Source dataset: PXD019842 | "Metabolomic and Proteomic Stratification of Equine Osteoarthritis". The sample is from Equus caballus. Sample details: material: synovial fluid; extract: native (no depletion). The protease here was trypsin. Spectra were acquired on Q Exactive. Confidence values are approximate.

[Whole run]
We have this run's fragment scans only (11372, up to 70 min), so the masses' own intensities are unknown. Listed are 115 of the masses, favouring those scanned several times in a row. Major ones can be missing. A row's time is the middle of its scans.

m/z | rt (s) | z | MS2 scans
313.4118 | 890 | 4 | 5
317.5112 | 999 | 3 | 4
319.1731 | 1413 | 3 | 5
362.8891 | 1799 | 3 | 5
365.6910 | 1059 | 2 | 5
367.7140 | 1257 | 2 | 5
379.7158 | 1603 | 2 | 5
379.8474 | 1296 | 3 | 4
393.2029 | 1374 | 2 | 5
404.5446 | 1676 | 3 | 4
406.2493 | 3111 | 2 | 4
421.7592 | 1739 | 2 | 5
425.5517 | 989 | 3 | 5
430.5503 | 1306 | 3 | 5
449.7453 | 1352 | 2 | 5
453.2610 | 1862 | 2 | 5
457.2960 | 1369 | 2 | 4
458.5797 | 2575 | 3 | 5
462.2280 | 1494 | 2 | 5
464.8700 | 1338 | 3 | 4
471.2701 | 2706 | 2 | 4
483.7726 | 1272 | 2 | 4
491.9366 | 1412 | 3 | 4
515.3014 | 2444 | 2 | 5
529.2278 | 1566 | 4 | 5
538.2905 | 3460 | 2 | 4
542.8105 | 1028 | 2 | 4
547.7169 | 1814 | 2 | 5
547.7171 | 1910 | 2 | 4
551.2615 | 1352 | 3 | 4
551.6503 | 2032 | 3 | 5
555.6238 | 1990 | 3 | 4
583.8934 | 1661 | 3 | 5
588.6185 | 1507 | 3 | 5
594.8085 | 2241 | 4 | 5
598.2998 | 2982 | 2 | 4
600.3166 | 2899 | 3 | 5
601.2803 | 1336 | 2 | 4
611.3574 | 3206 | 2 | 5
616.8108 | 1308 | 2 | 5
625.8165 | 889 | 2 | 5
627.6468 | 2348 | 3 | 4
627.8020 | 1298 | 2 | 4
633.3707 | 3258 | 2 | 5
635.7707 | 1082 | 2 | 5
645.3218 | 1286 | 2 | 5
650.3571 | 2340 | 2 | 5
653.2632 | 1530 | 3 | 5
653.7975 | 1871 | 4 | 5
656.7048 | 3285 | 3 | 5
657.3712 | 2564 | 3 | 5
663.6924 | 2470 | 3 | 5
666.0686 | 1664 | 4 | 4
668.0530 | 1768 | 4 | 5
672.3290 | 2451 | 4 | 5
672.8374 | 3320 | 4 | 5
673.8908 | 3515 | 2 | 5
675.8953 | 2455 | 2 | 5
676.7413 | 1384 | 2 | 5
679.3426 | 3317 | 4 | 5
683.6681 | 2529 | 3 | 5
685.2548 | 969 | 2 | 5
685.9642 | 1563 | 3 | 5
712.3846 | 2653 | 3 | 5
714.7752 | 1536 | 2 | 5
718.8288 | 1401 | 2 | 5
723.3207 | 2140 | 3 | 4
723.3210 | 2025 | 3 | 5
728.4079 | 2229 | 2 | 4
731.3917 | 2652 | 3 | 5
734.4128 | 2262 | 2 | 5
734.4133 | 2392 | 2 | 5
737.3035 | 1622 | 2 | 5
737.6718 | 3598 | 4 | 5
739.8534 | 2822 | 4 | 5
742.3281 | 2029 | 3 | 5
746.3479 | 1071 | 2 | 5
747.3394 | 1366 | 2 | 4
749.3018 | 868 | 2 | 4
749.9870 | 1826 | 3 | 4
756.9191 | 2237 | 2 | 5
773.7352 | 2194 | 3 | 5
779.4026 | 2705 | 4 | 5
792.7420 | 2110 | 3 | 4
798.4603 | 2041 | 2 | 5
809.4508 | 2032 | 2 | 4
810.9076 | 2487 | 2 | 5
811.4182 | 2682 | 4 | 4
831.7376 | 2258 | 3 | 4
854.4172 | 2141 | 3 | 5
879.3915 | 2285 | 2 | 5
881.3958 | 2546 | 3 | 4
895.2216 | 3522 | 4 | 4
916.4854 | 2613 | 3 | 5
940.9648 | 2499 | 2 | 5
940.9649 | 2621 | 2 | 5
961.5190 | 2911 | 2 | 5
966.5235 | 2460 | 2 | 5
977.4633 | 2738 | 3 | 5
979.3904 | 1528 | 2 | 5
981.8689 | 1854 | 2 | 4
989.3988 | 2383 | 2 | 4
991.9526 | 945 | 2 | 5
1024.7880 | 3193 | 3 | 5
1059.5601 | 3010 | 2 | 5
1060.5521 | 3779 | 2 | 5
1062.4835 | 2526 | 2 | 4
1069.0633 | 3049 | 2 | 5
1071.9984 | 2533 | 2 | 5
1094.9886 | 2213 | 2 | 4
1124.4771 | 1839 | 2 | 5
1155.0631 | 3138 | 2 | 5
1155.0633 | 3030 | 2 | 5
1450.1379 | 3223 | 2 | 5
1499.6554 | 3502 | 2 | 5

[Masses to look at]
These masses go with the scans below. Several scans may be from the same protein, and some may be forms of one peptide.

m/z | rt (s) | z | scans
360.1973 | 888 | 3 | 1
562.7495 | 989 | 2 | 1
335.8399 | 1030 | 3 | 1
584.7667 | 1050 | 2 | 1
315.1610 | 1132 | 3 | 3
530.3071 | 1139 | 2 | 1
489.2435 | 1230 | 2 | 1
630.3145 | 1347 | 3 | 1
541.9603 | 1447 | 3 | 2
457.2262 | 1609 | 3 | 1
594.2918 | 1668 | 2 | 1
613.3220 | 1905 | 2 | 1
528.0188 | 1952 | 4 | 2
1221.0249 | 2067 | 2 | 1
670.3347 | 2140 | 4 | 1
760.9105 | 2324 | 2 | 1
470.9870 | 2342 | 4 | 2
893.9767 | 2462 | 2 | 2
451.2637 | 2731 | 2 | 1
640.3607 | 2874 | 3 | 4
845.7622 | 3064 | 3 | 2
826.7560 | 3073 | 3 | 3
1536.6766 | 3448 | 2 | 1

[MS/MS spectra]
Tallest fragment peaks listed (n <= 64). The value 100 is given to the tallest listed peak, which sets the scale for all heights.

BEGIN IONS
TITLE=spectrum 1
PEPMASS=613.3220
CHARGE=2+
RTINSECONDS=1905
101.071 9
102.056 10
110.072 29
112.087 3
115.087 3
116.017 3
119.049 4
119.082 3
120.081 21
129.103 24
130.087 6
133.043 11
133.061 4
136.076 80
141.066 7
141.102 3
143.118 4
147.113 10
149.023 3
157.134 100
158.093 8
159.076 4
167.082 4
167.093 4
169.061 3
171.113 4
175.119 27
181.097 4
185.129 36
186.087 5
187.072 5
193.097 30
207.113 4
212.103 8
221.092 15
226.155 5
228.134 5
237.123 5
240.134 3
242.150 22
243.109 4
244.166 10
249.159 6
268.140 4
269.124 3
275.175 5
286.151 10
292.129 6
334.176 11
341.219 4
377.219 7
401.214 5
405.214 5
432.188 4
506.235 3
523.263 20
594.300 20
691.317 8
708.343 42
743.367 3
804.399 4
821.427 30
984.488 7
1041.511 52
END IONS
Top hit: AIGYLNAGYQR
Probability: 0.99
Explained peaks: 101.07 immonium Q; 112.09 immonium R-NH3; 136.08 immonium Y; 143.12 IG-CO internal; 157.13 a2; 158.09 y1-NH3; 171.11 IG internal; 175.12 y1; 185.13 b2; 186.09 NA internal; 193.10 GY-CO internal; 221.09 GY internal; 228.13 LN internal; 242.15 b3; 243.11 NAG internal; 286.15 y2-NH3; 292.13 YQ internal; 334.18 IGY internal; 377.22 a4; 405.21 b4; 506.24 y4-NH3; 523.26 y4; 594.30 y5; 691.32 y6-NH3; 708.34 y6; 743.37 b8-NH3; 804.40 y7-NH3; 821.43 y7; 984.49 y8; 1041.51 y9

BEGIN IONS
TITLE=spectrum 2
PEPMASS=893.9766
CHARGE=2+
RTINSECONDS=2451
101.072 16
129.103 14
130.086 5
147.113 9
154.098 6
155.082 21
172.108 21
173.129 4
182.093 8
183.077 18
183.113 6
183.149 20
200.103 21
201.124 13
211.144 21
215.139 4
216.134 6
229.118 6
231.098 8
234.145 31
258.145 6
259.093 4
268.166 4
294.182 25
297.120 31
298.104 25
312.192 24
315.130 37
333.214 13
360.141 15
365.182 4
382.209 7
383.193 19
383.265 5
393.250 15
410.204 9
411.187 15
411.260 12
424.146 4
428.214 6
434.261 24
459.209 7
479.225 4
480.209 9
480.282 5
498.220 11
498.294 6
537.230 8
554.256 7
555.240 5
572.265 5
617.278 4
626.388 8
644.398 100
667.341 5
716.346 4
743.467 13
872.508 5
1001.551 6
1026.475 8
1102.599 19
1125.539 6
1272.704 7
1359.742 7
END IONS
Top hit: QADLSGITEEVPLTVSK
Probability: 0.99
Explained peaks: 101.07 a1; 129.10 y1-H2O; 130.09 y1-NH3; 147.11 y1; 172.11 a2; 173.13 LS-CO internal; 182.09 b2-H2O; 183.08 b2-NH3; 183.11 LS-H2O internal; 183.15 PL-CO internal; 200.10 b2; 201.12 LS internal; 211.14 PL internal; 215.14 IT internal; 216.13 y2-H2O; 229.12 DL internal; 231.10 TE internal; 234.15 y2; 258.15 LSG internal; 259.09 EE internal; 294.18 PLT-H2O internal; 297.12 b3-H2O; 298.10 b3-NH3; 312.19 PLT internal; 315.13 b3; 333.21 y3; 360.14 TEE internal; 410.20 b4-H2O; 411.19 b4-NH3; 411.26 VPLT internal; 428.21 b4; 434.26 y4; 459.21 TEEV internal; 498.22 b5-NH3; 498.29 PLTVS internal; 554.26 b6-H2O; 555.24 b6-NH3; 572.27 b6; 626.39 y6-H2O; 644.40 y6; 667.34 b7-H2O; 743.47 y7; 872.51 y8; 1001.55 y9; 1026.48 b10-H2O; 1102.60 y10; 1125.54 b11-H2O; 1272.70 y12; 1359.74 y13

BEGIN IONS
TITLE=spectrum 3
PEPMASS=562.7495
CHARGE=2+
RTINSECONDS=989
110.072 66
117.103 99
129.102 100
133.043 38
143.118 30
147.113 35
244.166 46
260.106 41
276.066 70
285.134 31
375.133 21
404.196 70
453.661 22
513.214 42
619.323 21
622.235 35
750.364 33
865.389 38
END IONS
Top hit: VC[Carbamidomethyl]DMSKC[Carbamidomethyl]PK
Probability: 0.99
Explained peaks: 129.10 y1-H2O; 133.04 immonium C(cam); 147.11 y1; 244.17 y2; 260.11 b2; 276.07 C[Carbamidomethyl]D internal; 375.13 b3; 404.20 y3; 513.21 y8^2; 619.32 y5; 750.36 y6; 865.39 y7

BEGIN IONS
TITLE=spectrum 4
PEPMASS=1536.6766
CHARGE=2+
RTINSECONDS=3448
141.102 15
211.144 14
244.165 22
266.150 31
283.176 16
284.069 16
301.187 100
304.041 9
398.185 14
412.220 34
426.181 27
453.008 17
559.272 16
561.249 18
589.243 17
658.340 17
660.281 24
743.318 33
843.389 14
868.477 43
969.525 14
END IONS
Top hit: C[Carbamidomethyl]C[Carbamidomethyl]AEADPPAC[Carbamidomethyl]YATVFDQFTPLVEE[Carbamidomethyl]PK
Probability: 0.15
Runners-up: C[Carbamidomethyl]C[Carbamidomethyl]AEADPPAC[Carbamidomethyl]YATVFDQFTPLVEEPK[Carbamidomethyl], probability 0.15; C[Carbamidomethyl]C[Carbamidomethyl]AEADPPAC[Carbamidomethyl]YATVFDQFTPLVE[Carbamidomethyl]EPK, probability 0.05
The site of the modification is ambiguous.
Explained peaks for the first candidate: 244.17 y2; 266.15 PPA internal; 412.22 y3-H2O; 426.18 PPAC[Carbamidomethyl] internal; 559.27 y4; 589.24 PPAC[Carbamidomethyl]Y internal; 658.34 y5; 660.28 PPAC[Carbamidomethyl]YA internal; 868.48 y7; 969.53 y8

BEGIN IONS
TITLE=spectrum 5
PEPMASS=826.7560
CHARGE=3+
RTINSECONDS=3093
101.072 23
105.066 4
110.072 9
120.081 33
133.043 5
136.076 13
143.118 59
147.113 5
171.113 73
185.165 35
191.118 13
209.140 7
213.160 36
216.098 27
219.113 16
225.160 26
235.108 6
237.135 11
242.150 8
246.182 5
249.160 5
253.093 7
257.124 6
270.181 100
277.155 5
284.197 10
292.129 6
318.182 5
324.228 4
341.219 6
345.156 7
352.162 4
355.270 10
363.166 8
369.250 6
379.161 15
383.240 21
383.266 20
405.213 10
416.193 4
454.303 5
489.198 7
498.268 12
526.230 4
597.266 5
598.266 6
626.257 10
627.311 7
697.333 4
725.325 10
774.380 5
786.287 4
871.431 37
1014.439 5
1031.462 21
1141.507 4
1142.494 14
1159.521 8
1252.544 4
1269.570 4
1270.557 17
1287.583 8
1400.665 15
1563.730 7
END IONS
Top hit: GLVLVAFSQYLQQC[Carbamidomethyl]PFEDHVK
Probability: 0.99
Explained peaks: 101.07 immonium Q; 110.07 immonium H; 120.08 immonium F; 133.04 immonium C(cam); 136.08 immonium Y; 143.12 a2; 147.11 y1; 171.11 b2; 185.17 LV-CO internal; 191.12 AF-CO internal; 209.14 HV-CO internal; 213.16 LV internal; 216.10 SQ internal; 219.11 AF internal; 235.11 FS internal; 237.14 HV internal; 242.15 LQ internal; 246.18 y2; 249.16 YL-CO internal; 253.09 DH internal; 257.12 QQ internal; 270.18 b3; 277.16 YL internal; 284.20 LVA internal; 292.13 QY internal; 318.18 VAF internal; 345.16 FSQ-H2O internal; 352.16 DHV internal; 355.27 a4; 363.17 FSQ internal; 379.16 SQY internal; 383.24 y3; 383.27 b4; 405.21 QYL internal; 489.20 PFED internal; 498.27 y4; 526.23 FSQY internal; 626.26 PFEDH internal; 627.31 y5; 725.33 PFEDHV internal; 774.38 y6; 871.43 y7; 1014.44 y8-NH3; 1031.46 y8; 1141.51 y9-H2O; 1142.49 y9-NH3; 1159.52 y9; 1269.57 y10-H2O; 1270.56 y10-NH3; 1287.58 y10; 1400.67 y11; 1563.73 y12

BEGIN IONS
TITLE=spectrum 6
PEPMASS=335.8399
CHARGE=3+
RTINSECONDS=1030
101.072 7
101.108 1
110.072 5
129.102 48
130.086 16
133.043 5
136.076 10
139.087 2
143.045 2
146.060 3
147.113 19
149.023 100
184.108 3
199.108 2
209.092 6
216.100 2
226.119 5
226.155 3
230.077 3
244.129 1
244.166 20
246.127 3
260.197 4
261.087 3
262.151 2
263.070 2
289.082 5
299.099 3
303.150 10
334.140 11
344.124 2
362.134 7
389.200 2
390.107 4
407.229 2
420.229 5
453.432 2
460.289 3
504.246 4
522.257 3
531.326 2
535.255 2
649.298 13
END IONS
Top hit: IDKNDC[Carbamidomethyl]LK
Probability: 0.99
Explained peaks: 101.11 immonium K; 129.10 y1-H2O; 130.09 y1-NH3; 133.04 immonium C(cam); 147.11 y1; 260.20 y2; 389.20 y6^2; 420.23 y3; 535.26 y4; 649.30 y5

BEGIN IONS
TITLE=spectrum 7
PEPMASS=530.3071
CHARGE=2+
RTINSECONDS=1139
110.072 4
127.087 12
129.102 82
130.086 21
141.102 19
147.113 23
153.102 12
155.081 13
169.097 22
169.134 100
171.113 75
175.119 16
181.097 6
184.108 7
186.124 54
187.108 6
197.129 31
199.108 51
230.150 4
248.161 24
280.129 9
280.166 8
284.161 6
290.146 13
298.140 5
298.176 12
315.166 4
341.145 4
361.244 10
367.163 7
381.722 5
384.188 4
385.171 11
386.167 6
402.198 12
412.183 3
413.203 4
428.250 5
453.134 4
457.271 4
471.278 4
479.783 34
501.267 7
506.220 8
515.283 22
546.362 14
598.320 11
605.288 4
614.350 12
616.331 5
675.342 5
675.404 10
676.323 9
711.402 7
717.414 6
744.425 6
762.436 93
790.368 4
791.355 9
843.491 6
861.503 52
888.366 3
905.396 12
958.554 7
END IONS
Top hit: TPVSEK[Carbamidomethyl]ITK
Probability: 0.75
Explained peaks: 129.10 y1-H2O; 130.09 y1-NH3; 147.11 y1; 169.10 VS-H2O internal; 169.13 PV-CO internal; 171.11 a2; 181.10 b2-H2O; 187.11 VS internal; 197.13 PV internal; 199.11 b2; 230.15 y2-H2O; 248.16 y2; 280.17 b3-H2O; 284.16 PVS internal; 298.18 b3; 315.17 EK[Carbamidomethyl] internal; 361.24 y3; 381.72 y6^2; 384.19 SEK[Carbamidomethyl]-H2O internal; 402.20 SEK[Carbamidomethyl] internal; 413.20 PVSE internal; 428.25 EK[Carbamidomethyl]I internal; 479.78 y8^2; 501.27 VSEK[Carbamidomethyl] internal; 515.28 SEK[Carbamidomethyl]I internal; 546.36 y4; 598.32 PVSEK[Carbamidomethyl] internal; 675.40 y5; 711.40 PVSEK[Carbamidomethyl]I internal; 744.43 y6-H2O; 762.44 y6; 843.49 y7-H2O; 861.50 y7; 958.55 y8

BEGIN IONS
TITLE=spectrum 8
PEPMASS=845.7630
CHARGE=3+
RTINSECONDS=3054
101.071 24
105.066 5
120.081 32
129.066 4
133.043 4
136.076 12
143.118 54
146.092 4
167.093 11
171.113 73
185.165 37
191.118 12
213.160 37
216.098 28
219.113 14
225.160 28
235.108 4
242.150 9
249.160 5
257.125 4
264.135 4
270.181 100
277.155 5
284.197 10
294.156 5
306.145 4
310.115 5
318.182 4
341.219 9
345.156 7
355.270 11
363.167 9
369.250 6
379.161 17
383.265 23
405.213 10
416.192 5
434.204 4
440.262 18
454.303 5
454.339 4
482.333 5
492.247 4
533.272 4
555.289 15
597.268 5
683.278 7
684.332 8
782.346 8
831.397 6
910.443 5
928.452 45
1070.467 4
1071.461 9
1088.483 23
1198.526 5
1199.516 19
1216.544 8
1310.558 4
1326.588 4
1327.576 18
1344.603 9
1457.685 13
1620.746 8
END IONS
Compared with scan 5, the neutral mass is about 57.02 Da heavier. Recurring here: that scan's b2, b3 and b4. Moved by the same mass: that scan's y3 to 440.26, y4 to 555.29, y5 to 684.33, y6 to 831.40, y7 to 928.45.
Top hit: GLVLVAFSQYLQQC[Carbamidomethyl]PFEDH[Carbamidomethyl]VK
Probability: 0.70
Explained peaks: 101.07 immonium Q; 120.08 immonium F; 133.04 immonium C(cam); 136.08 immonium Y; 143.12 a2; 171.11 b2; 185.17 LV-CO internal; 191.12 AF-CO internal; 213.16 LV internal; 216.10 SQ internal; 219.11 AF internal; 235.11 FS internal; 242.15 LQ internal; 249.16 YL-CO internal; 257.13 QQ internal; 270.18 b3; 277.16 YL internal; 284.20 LVA internal; 294.16 H[Carbamidomethyl]V internal; 306.15 AFS internal; 310.12 DH[Carbamidomethyl] internal; 318.18 VAF internal; 345.16 FSQ-H2O internal; 355.27 a4; 363.17 FSQ internal; 379.16 SQY internal; 383.27 b4; 405.21 QYL internal; 434.20 AFSQ internal; 440.26 y3; 454.34 a5; 482.33 b5; 492.25 SQYL internal; 533.27 QYLQ internal; 555.29 y4; 683.28 PFEDH[Carbamidomethyl] internal; 684.33 y5; 782.35 PFEDH[Carbamidomethyl]V internal; 831.40 y6; 910.44 y7-H2O; 928.45 y7; 1070.47 y8-H2O; 1071.46 y8-NH3; 1088.48 y8; 1198.53 y9-H2O; 1199.52 y9-NH3; 1216.54 y9; 1326.59 y10-H2O; 1327.58 y10-NH3; 1344.60 y10; 1457.69 y11; 1620.75 y12

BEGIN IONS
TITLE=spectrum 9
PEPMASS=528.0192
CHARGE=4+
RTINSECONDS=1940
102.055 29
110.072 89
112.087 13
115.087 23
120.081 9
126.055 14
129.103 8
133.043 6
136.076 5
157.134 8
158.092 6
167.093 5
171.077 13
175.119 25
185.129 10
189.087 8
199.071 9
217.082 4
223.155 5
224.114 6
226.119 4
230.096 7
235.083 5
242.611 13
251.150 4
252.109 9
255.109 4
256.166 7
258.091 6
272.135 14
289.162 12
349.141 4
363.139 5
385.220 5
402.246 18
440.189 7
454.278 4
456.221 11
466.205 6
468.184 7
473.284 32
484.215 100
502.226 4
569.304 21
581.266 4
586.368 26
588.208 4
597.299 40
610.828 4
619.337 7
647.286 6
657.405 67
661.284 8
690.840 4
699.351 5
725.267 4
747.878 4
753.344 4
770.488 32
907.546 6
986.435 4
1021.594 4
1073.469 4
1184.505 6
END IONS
Top hit: ESERLPC[Carbamidomethyl]SENHLALALNR
Probability: 0.99
Explained peaks: 102.06 a1; 110.07 immonium H; 112.09 immonium R-NH3; 133.04 immonium C(cam); 157.13 LA-CO internal; 158.09 y1-NH3; 175.12 y1; 185.13 LA internal; 189.09 a2; 199.07 b2-H2O; 217.08 b2; 223.16 HL-CO internal; 224.11 NH-CO internal; 230.10 PC[Carbamidomethyl]-CO internal; 242.61 b4-H2O^2; 251.15 HL internal; 252.11 NH internal; 256.17 ALA internal; 258.09 PC[Carbamidomethyl] internal; 272.14 y2-NH3; 289.16 y2; 385.22 y3-NH3; 402.25 y3; 454.28 y8^2; 468.18 SENH internal; 473.28 y4; 484.22 b4-H2O; 502.23 b4; 586.37 y5; 588.21 PC[Carbamidomethyl]SEN internal; 597.30 b5-H2O; 610.83 y11-NH3^2; 619.34 y11^2; 657.41 y6; 661.28 b11-H2O^2; 690.84 y12-NH3^2; 699.35 y12^2; 725.27 PC[Carbamidomethyl]SENH internal; 747.88 y13^2; 753.34 b13-H2O^2; 770.49 y7; 907.55 y8; 1021.59 y9; 1184.51 b10-H2O

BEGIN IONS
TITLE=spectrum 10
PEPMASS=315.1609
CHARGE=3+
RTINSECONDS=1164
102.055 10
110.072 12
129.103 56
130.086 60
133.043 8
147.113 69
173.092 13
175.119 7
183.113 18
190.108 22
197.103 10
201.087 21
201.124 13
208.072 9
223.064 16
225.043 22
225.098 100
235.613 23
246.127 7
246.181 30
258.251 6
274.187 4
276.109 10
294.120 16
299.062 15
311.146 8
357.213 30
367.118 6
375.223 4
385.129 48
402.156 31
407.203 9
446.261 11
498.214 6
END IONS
Top hit: SHC[Carbamidomethyl]IAEVK
Probability: 0.99
Explained peaks: 102.06 immonium E; 110.07 immonium H; 129.10 y1-H2O; 130.09 y1-NH3; 133.04 immonium C(cam); 147.11 y1; 173.09 AE-CO internal; 197.10 a2; 201.09 AE internal; 225.10 b2; 246.18 y2; 357.21 y3-H2O; 367.12 b3-H2O; 375.22 y3; 385.13 b3; 446.26 y4; 498.21 b4

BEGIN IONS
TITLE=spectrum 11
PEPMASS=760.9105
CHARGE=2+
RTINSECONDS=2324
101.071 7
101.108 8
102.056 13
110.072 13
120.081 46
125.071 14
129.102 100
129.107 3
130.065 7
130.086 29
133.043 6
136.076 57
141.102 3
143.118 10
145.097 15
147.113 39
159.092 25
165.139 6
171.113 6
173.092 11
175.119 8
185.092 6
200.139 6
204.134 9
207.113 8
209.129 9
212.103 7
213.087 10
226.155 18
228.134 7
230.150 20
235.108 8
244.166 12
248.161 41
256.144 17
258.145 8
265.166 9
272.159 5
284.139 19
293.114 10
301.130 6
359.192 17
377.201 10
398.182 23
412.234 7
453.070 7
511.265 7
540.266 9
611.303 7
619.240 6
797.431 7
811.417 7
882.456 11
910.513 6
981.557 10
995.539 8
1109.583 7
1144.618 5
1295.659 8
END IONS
Top hit: KPWNLASLAYETK
Probability: 0.99
Explained peaks: 101.11 a1; 102.06 immonium E; 129.10 y1-H2O; 130.09 y1-NH3; 136.08 immonium Y; 147.11 y1; 159.09 immonium W; 200.14 NL-CO internal; 207.11 AY-CO internal; 209.13 b2-NH3; 226.16 b2; 228.13 NL internal; 230.15 y2-H2O; 235.11 AY internal; 248.16 y2; 256.14 PW-CO internal; 272.16 LAS internal; 284.14 PW internal; 293.11 YE internal; 301.13 WN internal; 359.19 y3-H2O; 377.20 y3; 398.18 PWN internal; 412.23 b3; 511.27 PWNL internal; 540.27 y4; 611.30 y5; 797.43 b7; 811.42 y7; 882.46 y8; 910.51 b8; 981.56 b9; 995.54 y9; 1109.58 y10; 1144.62 b10; 1295.66 y11

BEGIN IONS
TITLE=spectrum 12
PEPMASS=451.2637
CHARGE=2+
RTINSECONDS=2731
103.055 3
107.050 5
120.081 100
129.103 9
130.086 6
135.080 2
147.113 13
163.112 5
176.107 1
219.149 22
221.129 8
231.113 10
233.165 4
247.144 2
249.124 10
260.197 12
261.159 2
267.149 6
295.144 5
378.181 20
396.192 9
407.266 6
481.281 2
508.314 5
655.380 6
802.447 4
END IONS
Top hit: VFFTFLK
Probability: 0.99
Explained peaks: 120.08 immonium F; 129.10 y1-H2O; 130.09 y1-NH3; 147.11 y1; 219.15 a2; 221.13 FT-CO internal; 231.11 FT-H2O internal; 233.17 FL-CO internal; 247.14 b2; 249.12 FT internal; 260.20 y2; 261.16 FL internal; 267.15 FF-CO internal; 295.14 FF internal; 378.18 FFT-H2O internal; 396.19 FFT internal; 407.27 y3; 508.31 y4; 655.38 y5; 802.45 y6

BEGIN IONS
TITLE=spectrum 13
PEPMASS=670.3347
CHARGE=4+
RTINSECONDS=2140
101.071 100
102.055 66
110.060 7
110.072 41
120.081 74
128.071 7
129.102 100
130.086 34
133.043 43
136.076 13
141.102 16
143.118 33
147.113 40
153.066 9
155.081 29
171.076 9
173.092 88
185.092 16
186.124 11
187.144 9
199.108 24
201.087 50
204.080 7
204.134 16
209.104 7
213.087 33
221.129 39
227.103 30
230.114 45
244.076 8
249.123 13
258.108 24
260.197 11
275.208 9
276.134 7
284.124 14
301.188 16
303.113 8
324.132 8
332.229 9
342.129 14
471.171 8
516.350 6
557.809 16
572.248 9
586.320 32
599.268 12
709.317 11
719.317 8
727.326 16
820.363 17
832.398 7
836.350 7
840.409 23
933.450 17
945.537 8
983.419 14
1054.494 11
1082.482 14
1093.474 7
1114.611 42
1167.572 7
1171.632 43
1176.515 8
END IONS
Top hit: AETFTFHADIC[Carbamidomethyl]TLPEDEK[Carbamidomethyl]QIKK
Probability: 0.15
Runners-up: AETFTFHADIC[Carbamidomethyl]TLPEDE[Carbamidomethyl]KQIKK, probability 0.10; AETFTFHADIC[Carbamidomethyl]TLPED[Carbamidomethyl]EKQIKK, probability 0.05
The site of the modification is ambiguous.
Explained peaks for the first candidate: 101.07 immonium Q; 102.06 immonium E; 110.07 immonium H; 120.08 immonium F; 129.10 y1-H2O; 130.09 y1-NH3; 133.04 immonium C(cam); 147.11 y1; 173.09 a2; 201.09 b2; 275.21 y2; 284.12 b3-H2O; 324.13 HAD internal; 342.13 PED internal; 471.17 PEDE internal; 516.35 y4; 586.32 y9^2; 945.54 y7; 1171.63 y9

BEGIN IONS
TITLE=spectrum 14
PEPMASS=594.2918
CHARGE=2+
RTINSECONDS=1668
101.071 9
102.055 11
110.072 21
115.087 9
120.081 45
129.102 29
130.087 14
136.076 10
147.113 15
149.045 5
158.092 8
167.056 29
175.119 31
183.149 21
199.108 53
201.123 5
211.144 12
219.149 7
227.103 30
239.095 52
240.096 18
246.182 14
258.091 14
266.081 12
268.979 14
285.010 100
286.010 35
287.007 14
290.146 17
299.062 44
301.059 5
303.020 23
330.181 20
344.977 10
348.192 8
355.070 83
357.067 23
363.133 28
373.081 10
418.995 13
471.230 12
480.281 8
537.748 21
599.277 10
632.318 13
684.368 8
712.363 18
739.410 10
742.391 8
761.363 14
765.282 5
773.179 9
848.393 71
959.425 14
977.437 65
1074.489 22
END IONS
Top hit: LPESERLPC[Carbamidomethyl]S
Probability: 0.99
Explained peaks: 102.06 immonium E; 183.15 a2; 211.14 b2; 266.08 y2; 363.13 y3; 537.75 y9^2; 599.28 PESER internal; 632.32 y5; 684.37 a6; 712.36 b6; 761.36 y6; 848.39 y7; 959.43 y8-H2O; 977.44 y8; 1074.49 y9

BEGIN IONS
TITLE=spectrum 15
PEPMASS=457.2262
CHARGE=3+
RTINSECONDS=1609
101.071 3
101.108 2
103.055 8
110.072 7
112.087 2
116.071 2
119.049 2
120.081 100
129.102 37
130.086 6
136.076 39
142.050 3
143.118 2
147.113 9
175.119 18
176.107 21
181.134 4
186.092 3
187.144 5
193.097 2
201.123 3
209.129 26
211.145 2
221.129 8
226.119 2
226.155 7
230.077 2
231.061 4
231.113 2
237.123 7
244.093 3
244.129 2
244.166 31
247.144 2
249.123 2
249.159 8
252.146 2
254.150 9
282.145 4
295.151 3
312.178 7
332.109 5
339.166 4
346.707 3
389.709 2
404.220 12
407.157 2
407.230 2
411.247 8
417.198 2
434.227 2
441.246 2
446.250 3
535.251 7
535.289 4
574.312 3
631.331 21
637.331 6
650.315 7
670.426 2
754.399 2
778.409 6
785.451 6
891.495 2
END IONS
Top hit: YEGEIKSFPD[Carbamidomethyl]K
Probability: 0.50
Runners-up: YEGEIKSFD[Carbamidomethyl]PK, probability 0.05
Two adjacent residues could be the other way round.
Explained peaks for the first candidate: 101.11 immonium K; 120.08 immonium F; 129.10 y1-H2O; 130.09 y1-NH3; 136.08 immonium Y; 147.11 y1; 282.15 y4^2; 389.71 y6^2; 446.25 y7^2; 650.32 y5; 778.41 y6; 891.50 y7

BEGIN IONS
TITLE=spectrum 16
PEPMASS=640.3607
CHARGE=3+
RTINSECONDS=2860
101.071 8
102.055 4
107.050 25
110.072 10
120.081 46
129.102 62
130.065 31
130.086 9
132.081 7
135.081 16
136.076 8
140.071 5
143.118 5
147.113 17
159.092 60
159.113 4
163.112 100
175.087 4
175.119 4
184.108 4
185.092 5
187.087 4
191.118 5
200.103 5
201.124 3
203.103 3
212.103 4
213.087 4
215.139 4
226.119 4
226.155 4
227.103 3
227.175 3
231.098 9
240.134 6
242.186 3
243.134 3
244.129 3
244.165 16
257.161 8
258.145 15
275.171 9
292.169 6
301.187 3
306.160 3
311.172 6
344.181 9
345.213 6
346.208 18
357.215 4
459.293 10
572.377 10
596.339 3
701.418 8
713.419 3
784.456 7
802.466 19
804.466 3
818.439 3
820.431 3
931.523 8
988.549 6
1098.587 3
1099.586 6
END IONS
Top hit: LKDKEVAFWTELLAQK
Probability: 0.99
Explained peaks: 101.07 immonium Q; 102.06 immonium E; 120.08 immonium F; 129.10 y1-H2O; 130.09 y1-NH3; 147.11 y1; 159.09 immonium W; 242.19 b2; 257.16 y2-H2O; 258.15 y2-NH3; 275.17 y2; 344.18 TEL internal; 346.21 y3; 357.22 b3; 459.29 y4; 572.38 y5; 596.34 b5-H2O; 701.42 y6; 713.42 b6; 784.46 b7; 802.47 y7; 931.52 b8; 988.55 y8; 1099.59 b9-H2O

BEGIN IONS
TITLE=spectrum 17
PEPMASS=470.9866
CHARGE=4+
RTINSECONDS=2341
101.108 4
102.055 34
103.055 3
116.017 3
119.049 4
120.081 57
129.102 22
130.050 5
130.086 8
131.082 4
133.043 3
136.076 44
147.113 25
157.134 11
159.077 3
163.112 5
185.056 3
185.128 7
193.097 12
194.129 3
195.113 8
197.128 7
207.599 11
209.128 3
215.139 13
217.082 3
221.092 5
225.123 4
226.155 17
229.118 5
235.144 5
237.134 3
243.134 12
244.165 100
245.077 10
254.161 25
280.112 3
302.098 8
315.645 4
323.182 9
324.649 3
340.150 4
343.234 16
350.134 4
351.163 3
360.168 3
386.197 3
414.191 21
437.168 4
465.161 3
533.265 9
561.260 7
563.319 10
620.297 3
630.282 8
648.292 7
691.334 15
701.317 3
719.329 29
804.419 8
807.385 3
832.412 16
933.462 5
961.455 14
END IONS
Top hit: RPC[Carbamidomethyl]FSALELDEGYVPK
Probability: 0.99
Explained peaks: 101.11 immonium K; 102.06 immonium E; 120.08 immonium F; 129.10 y1-H2O; 130.09 y1-NH3; 131.08 SA-CO internal; 133.04 immonium C(cam); 136.08 immonium Y; 147.11 y1; 157.13 AL-CO internal; 159.08 SA internal; 185.13 AL internal; 193.10 GY-CO internal; 197.13 VP internal; 207.60 b3^2; 215.14 LE-CO internal; 217.08 DE-CO internal; 221.09 GY internal; 225.12 LE-H2O internal; 226.16 y2-H2O; 229.12 LD internal; 237.13 b2-NH3; 243.13 LE internal; 244.17 y2; 245.08 DE internal; 254.16 b2; 302.10 DEG internal; 315.65 b5-H2O^2; 324.65 b5^2; 343.23 y3; 350.13 EGY internal; 351.16 b6-H2O^2; 360.17 b6^2; 386.20 a3; 414.19 b3; 465.16 DEGY internal; 533.27 a4; 561.26 b4; 563.32 y5; 620.30 a5; 630.28 b5-H2O; 648.29 b5; 691.33 a6; 701.32 b6-H2O; 719.33 b6; 804.42 a7; 807.39 y7; 832.41 b7; 933.46 a8; 961.46 b8

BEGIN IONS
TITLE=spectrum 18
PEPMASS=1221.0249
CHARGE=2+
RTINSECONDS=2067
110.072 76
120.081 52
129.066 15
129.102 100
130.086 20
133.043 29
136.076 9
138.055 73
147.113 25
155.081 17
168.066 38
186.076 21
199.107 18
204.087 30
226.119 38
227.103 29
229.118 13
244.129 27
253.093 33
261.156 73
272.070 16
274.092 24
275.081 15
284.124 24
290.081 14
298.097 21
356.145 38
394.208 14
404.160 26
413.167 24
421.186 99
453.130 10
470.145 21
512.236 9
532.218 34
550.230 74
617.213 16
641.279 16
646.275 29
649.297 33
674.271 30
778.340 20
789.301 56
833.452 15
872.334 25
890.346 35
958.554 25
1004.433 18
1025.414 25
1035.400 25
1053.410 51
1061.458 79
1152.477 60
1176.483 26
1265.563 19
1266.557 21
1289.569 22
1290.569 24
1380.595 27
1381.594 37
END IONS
Top hit: ATFGC[Carbamidomethyl]HDTYVLDGPEEVEC[Carbamidomethyl]NK
Probability: 0.99
Explained peaks: 110.07 immonium H; 120.08 immonium F; 129.10 y1-H2O; 130.09 y1-NH3; 133.04 immonium C(cam); 136.08 immonium Y; 147.11 y1; 155.08 b2-H2O; 199.11 PE-CO internal; 227.10 PE internal; 229.12 LD internal; 244.13 y2-NH3; 253.09 HD internal; 261.16 y2; 272.07 EC[Carbamidomethyl]-H2O internal; 275.08 C[Carbamidomethyl]N internal; 284.12 GPE internal; 290.08 EC[Carbamidomethyl] internal; 298.10 C[Carbamidomethyl]H internal; 356.15 PEE internal; 404.16 y3-NH3; 413.17 GPEE internal; 421.19 y3; 470.15 GC[Carbamidomethyl]HD internal; 532.22 y4-H2O; 550.23 y4; 646.28 a6; 649.30 y5; 674.27 b6; 778.34 y6; 789.30 b7; 872.33 b8-H2O; 890.35 b8; 1004.43 y8; 1025.41 a9; 1035.40 b9-H2O; 1053.41 b9; 1061.46 y9; 1152.48 b10; 1176.48 y10; 1265.56 b11; 1266.56 b11 M+1; 1289.57 y11; 1290.57 y11 M+1; 1380.60 b12; 1381.59 b12 M+1

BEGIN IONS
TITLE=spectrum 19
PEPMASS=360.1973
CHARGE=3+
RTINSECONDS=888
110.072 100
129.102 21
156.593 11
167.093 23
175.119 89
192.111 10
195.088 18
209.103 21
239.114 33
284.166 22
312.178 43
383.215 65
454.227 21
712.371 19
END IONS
Top hit: THKSEIAHR
Probability: 0.99
Explained peaks: 110.07 immonium H; 156.59 y2^2; 175.12 y1; 192.11 y3^2; 209.10 AH internal; 239.11 b2; 312.18 y2; 383.22 y3; 712.37 y6

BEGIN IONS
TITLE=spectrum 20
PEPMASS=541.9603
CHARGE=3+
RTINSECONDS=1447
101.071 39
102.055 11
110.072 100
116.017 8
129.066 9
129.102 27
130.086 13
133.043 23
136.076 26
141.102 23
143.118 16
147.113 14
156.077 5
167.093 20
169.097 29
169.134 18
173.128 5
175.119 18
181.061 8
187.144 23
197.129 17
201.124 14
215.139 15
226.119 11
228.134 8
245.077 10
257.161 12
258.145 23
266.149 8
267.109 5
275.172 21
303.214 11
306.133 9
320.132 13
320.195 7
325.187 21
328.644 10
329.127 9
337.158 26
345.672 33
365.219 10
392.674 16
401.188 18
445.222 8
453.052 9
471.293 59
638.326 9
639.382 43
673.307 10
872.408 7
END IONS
Top hit: [Carbamidomethyl]-C[Carbamidomethyl]KVNNQALPAPVQK
Probability: 0.60
Runners-up: C[Carbamidomethyl]K[Carbamidomethyl]VNNQALPAPVQK, probability 0.15
The site of the modification is ambiguous.
Explained peaks for the first candidate: 101.07 immonium Q; 129.10 y1-H2O; 130.09 y1-NH3; 133.04 immonium C(cam); 147.11 y1; 257.16 y2-H2O; 258.15 y2-NH3; 266.15 PAP internal; 275.17 y2; 320.20 y6^2; 325.19 PVQ internal; 328.64 b5-NH3^2; 329.13 b2-NH3; 337.16 b5^2; 365.22 PAPV internal; 392.67 b6-NH3^2; 401.19 b6^2; 445.22 b3; 471.29 y4; 639.38 y6; 673.31 b5; 872.41 b7

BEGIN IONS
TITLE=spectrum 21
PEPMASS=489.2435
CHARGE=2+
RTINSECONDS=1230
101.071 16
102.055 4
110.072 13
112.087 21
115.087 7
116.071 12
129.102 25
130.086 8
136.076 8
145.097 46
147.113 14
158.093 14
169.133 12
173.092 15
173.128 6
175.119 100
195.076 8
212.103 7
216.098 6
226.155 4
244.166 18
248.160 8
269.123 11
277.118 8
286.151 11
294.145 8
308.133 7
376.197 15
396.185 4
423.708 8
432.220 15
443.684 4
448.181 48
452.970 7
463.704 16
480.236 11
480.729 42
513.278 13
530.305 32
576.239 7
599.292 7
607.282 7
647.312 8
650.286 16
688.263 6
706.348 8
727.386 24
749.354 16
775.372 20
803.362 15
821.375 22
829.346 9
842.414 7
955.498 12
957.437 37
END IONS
Top hit: NPVDQVQR + a sodium ion in place of a proton (+21.982 Da) (site open)
Probability: 0.90
Explained peaks: 101.07 immonium Q; 112.09 immonium R-NH3; 158.09 y1-NH3; 175.12 y1; 195.08 b2-NH3; 212.10 b2; 286.15 y2-NH3; 294.15 b3-NH3; 423.71 y7-NH3^2; 432.22 y7^2; 448.18 b4; 480.24 p-H2O^2; 480.73 p-NH3^2; 513.28 y4-NH3; 530.31 y4; 576.24 b5; 650.29 y5-NH3; 749.35 y6-NH3; 775.37 a7; 803.36 b7

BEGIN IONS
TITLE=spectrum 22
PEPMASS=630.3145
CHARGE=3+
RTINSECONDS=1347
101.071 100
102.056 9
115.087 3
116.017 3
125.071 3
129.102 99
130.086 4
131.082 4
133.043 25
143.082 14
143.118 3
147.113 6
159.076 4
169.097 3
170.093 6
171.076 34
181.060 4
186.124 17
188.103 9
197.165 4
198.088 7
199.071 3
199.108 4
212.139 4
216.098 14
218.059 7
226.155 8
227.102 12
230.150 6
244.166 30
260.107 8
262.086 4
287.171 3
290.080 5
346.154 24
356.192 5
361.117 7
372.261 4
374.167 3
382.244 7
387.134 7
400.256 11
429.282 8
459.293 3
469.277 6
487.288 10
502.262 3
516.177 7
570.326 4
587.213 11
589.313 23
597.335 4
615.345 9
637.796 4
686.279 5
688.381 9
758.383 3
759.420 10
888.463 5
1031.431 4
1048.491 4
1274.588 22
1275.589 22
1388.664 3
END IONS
Top hit: [Carbamidomethyl]-ASGTKLPEC[Carbamidomethyl]EAVC[Carbamidomethyl]GKPK
Probability: 0.65
Explained peaks: 101.07 a1; 102.06 immonium E; 129.10 y1-H2O; 130.09 y1-NH3; 133.04 immonium C(cam); 147.11 y1; 188.10 a2; 198.09 b2-H2O; 216.10 b2; 226.16 y2-H2O; 244.17 y2; 287.17 GTK internal; 346.15 C[Carbamidomethyl]GK internal; 361.12 C[Carbamidomethyl]EA internal; 372.26 y3; 374.17 b4; 387.13 PEC[Carbamidomethyl] internal; 400.26 GTKL internal; 429.28 y4; 502.26 b5; 516.18 PEC[Carbamidomethyl]E internal; 587.21 PEC[Carbamidomethyl]EA internal; 589.31 y5; 597.34 b6-H2O; 615.35 b6; 637.80 y11^2; 686.28 PEC[Carbamidomethyl]EAV internal; 688.38 y6; 758.38 y13^2; 759.42 y7; 888.46 y8; 1048.49 y9; 1274.59 y11; 1275.59 y11 M+1

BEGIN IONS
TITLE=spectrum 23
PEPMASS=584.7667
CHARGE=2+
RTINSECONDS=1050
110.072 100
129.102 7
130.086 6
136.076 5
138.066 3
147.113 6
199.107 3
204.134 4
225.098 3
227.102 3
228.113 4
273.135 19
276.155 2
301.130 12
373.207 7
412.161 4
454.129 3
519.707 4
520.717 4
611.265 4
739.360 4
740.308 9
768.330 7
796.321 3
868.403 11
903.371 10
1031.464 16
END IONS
Top hit: HYEGSTVPEK, carrying a sodium ion in place of a proton (+21.982 Da) at an undetermined site
Probability: 0.90
Explained peaks: 110.07 immonium H; 129.10 y1-H2O; 130.09 y1-NH3; 136.08 immonium Y; 147.11 y1; 199.11 PE-CO internal; 227.10 PE internal; 273.14 a2; 276.16 y2; 301.13 b2; 373.21 y3; 768.33 a7; 796.32 b7; 868.40 y8; 1031.46 y9

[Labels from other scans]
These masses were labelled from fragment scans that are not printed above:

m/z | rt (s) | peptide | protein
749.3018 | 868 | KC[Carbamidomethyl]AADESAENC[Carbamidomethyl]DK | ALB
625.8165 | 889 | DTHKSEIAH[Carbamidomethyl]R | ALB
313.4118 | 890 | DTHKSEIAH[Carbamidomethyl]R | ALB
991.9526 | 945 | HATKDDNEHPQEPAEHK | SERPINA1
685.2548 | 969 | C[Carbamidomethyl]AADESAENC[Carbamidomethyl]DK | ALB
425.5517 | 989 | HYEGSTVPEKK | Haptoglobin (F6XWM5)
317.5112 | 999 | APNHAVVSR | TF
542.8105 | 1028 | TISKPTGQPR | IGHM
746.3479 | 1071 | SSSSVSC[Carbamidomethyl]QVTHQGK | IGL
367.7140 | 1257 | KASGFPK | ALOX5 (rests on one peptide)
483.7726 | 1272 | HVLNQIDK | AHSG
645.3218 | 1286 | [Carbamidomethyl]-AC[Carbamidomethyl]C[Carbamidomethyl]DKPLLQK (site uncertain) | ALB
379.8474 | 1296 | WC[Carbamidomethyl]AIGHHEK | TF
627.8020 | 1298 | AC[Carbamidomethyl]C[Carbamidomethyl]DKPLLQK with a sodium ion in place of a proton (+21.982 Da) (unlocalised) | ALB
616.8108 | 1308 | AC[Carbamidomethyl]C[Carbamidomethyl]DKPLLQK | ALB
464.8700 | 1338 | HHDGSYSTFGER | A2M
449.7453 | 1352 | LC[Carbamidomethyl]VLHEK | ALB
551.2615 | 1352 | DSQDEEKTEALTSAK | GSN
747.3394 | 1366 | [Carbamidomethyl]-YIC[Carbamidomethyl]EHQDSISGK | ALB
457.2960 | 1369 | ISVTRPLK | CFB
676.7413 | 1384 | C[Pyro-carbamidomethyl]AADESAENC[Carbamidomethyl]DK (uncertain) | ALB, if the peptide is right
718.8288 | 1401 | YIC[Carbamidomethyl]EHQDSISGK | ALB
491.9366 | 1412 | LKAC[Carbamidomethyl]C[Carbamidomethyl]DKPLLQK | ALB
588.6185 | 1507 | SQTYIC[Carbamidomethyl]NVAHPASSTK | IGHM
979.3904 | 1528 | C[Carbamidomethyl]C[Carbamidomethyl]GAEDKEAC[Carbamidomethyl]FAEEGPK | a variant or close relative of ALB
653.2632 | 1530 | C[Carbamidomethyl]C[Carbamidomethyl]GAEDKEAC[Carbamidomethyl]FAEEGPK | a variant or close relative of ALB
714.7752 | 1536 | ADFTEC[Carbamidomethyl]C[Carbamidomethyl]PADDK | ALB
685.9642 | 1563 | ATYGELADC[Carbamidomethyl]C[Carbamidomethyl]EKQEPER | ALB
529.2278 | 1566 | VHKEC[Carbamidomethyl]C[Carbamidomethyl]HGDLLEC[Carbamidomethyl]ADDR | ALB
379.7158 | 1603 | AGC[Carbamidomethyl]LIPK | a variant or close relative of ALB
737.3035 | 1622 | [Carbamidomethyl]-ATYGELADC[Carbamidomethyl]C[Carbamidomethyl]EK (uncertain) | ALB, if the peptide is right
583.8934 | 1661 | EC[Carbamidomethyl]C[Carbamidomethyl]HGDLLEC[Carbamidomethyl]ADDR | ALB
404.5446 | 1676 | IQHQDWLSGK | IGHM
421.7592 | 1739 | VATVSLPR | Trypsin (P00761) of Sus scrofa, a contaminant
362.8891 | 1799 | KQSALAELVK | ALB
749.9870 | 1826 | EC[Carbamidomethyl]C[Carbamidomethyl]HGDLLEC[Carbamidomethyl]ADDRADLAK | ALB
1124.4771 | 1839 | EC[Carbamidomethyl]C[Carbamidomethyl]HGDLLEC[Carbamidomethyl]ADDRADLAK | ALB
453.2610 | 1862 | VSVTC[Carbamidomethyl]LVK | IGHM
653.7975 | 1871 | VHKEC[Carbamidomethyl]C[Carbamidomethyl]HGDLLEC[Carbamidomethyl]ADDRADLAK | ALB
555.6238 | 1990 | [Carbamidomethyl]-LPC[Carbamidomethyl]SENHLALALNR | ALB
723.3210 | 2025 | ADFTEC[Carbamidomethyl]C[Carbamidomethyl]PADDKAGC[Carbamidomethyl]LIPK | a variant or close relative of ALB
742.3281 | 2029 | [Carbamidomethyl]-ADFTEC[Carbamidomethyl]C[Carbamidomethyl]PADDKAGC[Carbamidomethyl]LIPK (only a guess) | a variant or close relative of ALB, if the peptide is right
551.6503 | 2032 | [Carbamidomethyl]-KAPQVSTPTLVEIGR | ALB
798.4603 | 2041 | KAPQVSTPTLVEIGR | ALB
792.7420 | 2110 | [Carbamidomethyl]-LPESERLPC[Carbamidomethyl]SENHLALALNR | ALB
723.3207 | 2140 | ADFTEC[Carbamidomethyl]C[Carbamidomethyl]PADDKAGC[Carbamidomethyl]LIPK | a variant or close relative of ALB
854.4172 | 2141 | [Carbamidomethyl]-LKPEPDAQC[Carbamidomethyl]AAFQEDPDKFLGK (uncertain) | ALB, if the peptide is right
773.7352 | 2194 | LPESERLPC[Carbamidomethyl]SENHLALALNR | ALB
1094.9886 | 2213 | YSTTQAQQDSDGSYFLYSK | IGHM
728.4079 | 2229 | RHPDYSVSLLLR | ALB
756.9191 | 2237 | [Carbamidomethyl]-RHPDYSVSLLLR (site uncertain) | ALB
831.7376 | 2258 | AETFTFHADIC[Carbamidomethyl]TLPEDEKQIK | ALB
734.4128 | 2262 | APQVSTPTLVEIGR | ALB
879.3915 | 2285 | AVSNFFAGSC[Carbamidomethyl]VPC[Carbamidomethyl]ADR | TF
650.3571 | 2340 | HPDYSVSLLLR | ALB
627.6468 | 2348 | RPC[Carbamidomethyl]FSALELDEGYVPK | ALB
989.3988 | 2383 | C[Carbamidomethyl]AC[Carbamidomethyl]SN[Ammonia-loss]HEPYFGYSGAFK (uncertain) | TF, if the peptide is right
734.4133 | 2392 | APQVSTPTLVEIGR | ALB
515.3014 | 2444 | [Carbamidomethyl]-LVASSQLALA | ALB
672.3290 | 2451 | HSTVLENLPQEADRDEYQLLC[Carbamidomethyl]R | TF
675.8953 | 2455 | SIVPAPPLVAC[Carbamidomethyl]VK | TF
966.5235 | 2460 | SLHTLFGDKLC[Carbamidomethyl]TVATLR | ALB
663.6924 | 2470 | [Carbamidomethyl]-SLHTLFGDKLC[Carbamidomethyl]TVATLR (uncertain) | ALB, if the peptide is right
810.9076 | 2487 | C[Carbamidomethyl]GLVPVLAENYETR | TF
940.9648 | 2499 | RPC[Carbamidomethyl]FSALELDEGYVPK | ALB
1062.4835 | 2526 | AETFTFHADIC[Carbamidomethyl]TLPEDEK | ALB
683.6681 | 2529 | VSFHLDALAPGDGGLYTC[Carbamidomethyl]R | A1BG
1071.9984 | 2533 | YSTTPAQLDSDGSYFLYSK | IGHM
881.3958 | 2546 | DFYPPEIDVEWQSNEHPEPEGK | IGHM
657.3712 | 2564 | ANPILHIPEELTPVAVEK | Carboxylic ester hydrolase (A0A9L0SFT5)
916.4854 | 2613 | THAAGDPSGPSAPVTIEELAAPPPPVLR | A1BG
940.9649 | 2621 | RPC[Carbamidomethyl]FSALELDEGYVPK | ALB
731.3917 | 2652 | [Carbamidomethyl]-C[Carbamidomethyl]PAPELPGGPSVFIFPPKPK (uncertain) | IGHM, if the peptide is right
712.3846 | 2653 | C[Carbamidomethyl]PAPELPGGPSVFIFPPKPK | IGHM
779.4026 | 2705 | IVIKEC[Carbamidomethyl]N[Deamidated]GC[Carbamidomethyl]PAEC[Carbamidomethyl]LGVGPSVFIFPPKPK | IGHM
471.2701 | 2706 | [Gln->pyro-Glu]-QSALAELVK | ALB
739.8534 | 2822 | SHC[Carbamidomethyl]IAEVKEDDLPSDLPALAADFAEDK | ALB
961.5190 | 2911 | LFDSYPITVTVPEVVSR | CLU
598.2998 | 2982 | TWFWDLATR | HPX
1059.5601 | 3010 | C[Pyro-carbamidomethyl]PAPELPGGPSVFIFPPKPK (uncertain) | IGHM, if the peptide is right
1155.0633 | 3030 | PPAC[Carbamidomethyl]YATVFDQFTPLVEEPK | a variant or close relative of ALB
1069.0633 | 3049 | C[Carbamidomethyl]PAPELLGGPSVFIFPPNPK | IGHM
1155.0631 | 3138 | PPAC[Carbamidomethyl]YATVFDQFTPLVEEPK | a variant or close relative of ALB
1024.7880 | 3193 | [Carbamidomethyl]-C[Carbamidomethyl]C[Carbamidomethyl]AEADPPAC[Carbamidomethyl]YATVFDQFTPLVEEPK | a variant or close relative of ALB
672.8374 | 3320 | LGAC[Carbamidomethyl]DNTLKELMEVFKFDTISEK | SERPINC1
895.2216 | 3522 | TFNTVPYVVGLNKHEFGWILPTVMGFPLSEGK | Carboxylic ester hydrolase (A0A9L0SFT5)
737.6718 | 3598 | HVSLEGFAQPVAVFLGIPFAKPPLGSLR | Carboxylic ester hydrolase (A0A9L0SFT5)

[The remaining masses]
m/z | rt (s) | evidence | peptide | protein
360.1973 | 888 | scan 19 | THKSEIAHR | ALB
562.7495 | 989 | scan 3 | VC[Carbamidomethyl]DMSKC[Carbamidomethyl]PK | IGHM
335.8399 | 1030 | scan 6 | IDKNDC[Carbamidomethyl]LK | C9
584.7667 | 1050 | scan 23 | HYEGSTVPEK with a sodium ion in place of a proton (+21.982 Da) (unlocalised) | Haptoglobin (F6XWM5)
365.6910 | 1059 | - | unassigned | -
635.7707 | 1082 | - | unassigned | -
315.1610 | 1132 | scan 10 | SHC[Carbamidomethyl]IAEVK | ALB
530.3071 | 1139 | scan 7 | TPVSEK[Carbamidomethyl]ITK (uncertain) | ALB, if the peptide is right
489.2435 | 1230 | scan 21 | NPVDQVQR with a sodium ion in place of a proton (+21.982 Da) (unlocalised) | Haptoglobin (F6XWM5)
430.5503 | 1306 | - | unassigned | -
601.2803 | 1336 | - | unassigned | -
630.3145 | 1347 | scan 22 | [Carbamidomethyl]-ASGTKLPEC[Carbamidomethyl]EAVC[Carbamidomethyl]GKPK (uncertain) | Haptoglobin (F6XWM5), if the peptide is right
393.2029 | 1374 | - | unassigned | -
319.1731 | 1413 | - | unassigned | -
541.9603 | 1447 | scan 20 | [Carbamidomethyl]-C[Carbamidomethyl]KVNNQALPAPVQK (uncertain) | a variant or close relative of IGHM, if the peptide is right
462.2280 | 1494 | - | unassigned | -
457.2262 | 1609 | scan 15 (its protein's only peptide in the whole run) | YEGEIKSFPD[Carbamidomethyl]K (uncertain) | LINE-1 retrotransposable element ORF1 protein (A0A9L0R2Q2), if the peptide is right (rests on one peptide)
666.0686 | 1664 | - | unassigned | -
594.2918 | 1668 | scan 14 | LPESERLPC[Carbamidomethyl]S | ALB
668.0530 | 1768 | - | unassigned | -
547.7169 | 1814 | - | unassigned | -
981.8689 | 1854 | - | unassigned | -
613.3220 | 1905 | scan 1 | AIGYLNAGYQR | A2M
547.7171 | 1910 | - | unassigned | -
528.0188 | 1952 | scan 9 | ESERLPC[Carbamidomethyl]SENHLALALNR | ALB
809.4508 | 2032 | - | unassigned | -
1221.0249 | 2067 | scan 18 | ATFGC[Carbamidomethyl]HDTYVLDGPEEVEC[Carbamidomethyl]NK | APOH
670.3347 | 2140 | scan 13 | AETFTFHADIC[Carbamidomethyl]TLPEDEK[Carbamidomethyl]QIKK (only a guess) | ALB, if the peptide is right
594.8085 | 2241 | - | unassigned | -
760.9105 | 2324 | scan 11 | KPWNLASLAYETK | C9
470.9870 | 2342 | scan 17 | RPC[Carbamidomethyl]FSALELDEGYVPK | ALB
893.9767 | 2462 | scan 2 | QADLSGITEEVPLTVSK | SERPINA1
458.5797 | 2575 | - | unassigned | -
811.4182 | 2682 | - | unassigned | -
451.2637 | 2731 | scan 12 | VFFTFLK | IL1RAP
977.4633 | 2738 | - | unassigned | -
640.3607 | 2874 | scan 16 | LKDKEVAFWTELLAQK | Carboxylic ester hydrolase (A0A9L0SFT5)
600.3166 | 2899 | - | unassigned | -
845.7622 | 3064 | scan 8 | GLVLVAFSQYLQQC[Carbamidomethyl]PFEDH[Carbamidomethyl]VK (uncertain) | ALB, if the peptide is right
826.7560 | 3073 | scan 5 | GLVLVAFSQYLQQC[Carbamidomethyl]PFEDHVK | ALB
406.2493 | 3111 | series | likely a PEG-type polymer or detergent, one of a series with steps of C2H4O | -
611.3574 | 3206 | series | likely a PEG-type polymer or detergent, one of a series with steps of C2H4O | -
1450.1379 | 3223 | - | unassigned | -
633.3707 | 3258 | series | likely a PEG-type polymer or detergent, one of a series with steps of C2H4O | -
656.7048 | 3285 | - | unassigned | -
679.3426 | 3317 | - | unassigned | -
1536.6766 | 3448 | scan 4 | C[Carbamidomethyl]C[Carbamidomethyl]AEADPPAC[Carbamidomethyl]YATVFDQFTPLVEE[Carbamidomethyl]PK (only a guess) | a variant or close relative of ALB, if the peptide is right
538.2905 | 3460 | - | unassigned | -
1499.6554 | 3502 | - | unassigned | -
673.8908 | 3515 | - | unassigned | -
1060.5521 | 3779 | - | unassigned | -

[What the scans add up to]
- Scans 5, 9, 10, 14, 17 and 19: 6 peptides of Albumin (ALB, P35747). These scans cover residues 26-34, 45-65, 310-317, 463-482 and 508-523 of its 607 residues. Scans 4, 7, 8 and 13 may belong here too.
- Scans 6 and 11: 2 peptides of Complement component C9 (C9, P48770). These scans cover residues 195-207 and 399-406 of its 547 residues.
- Scans 21 and 23: 2 peptides of Haptoglobin (LOC100067869, F6XWM5). These scans cover residues 114-121 and 272-281 of its 366 residues. Scan 22 may belong here too.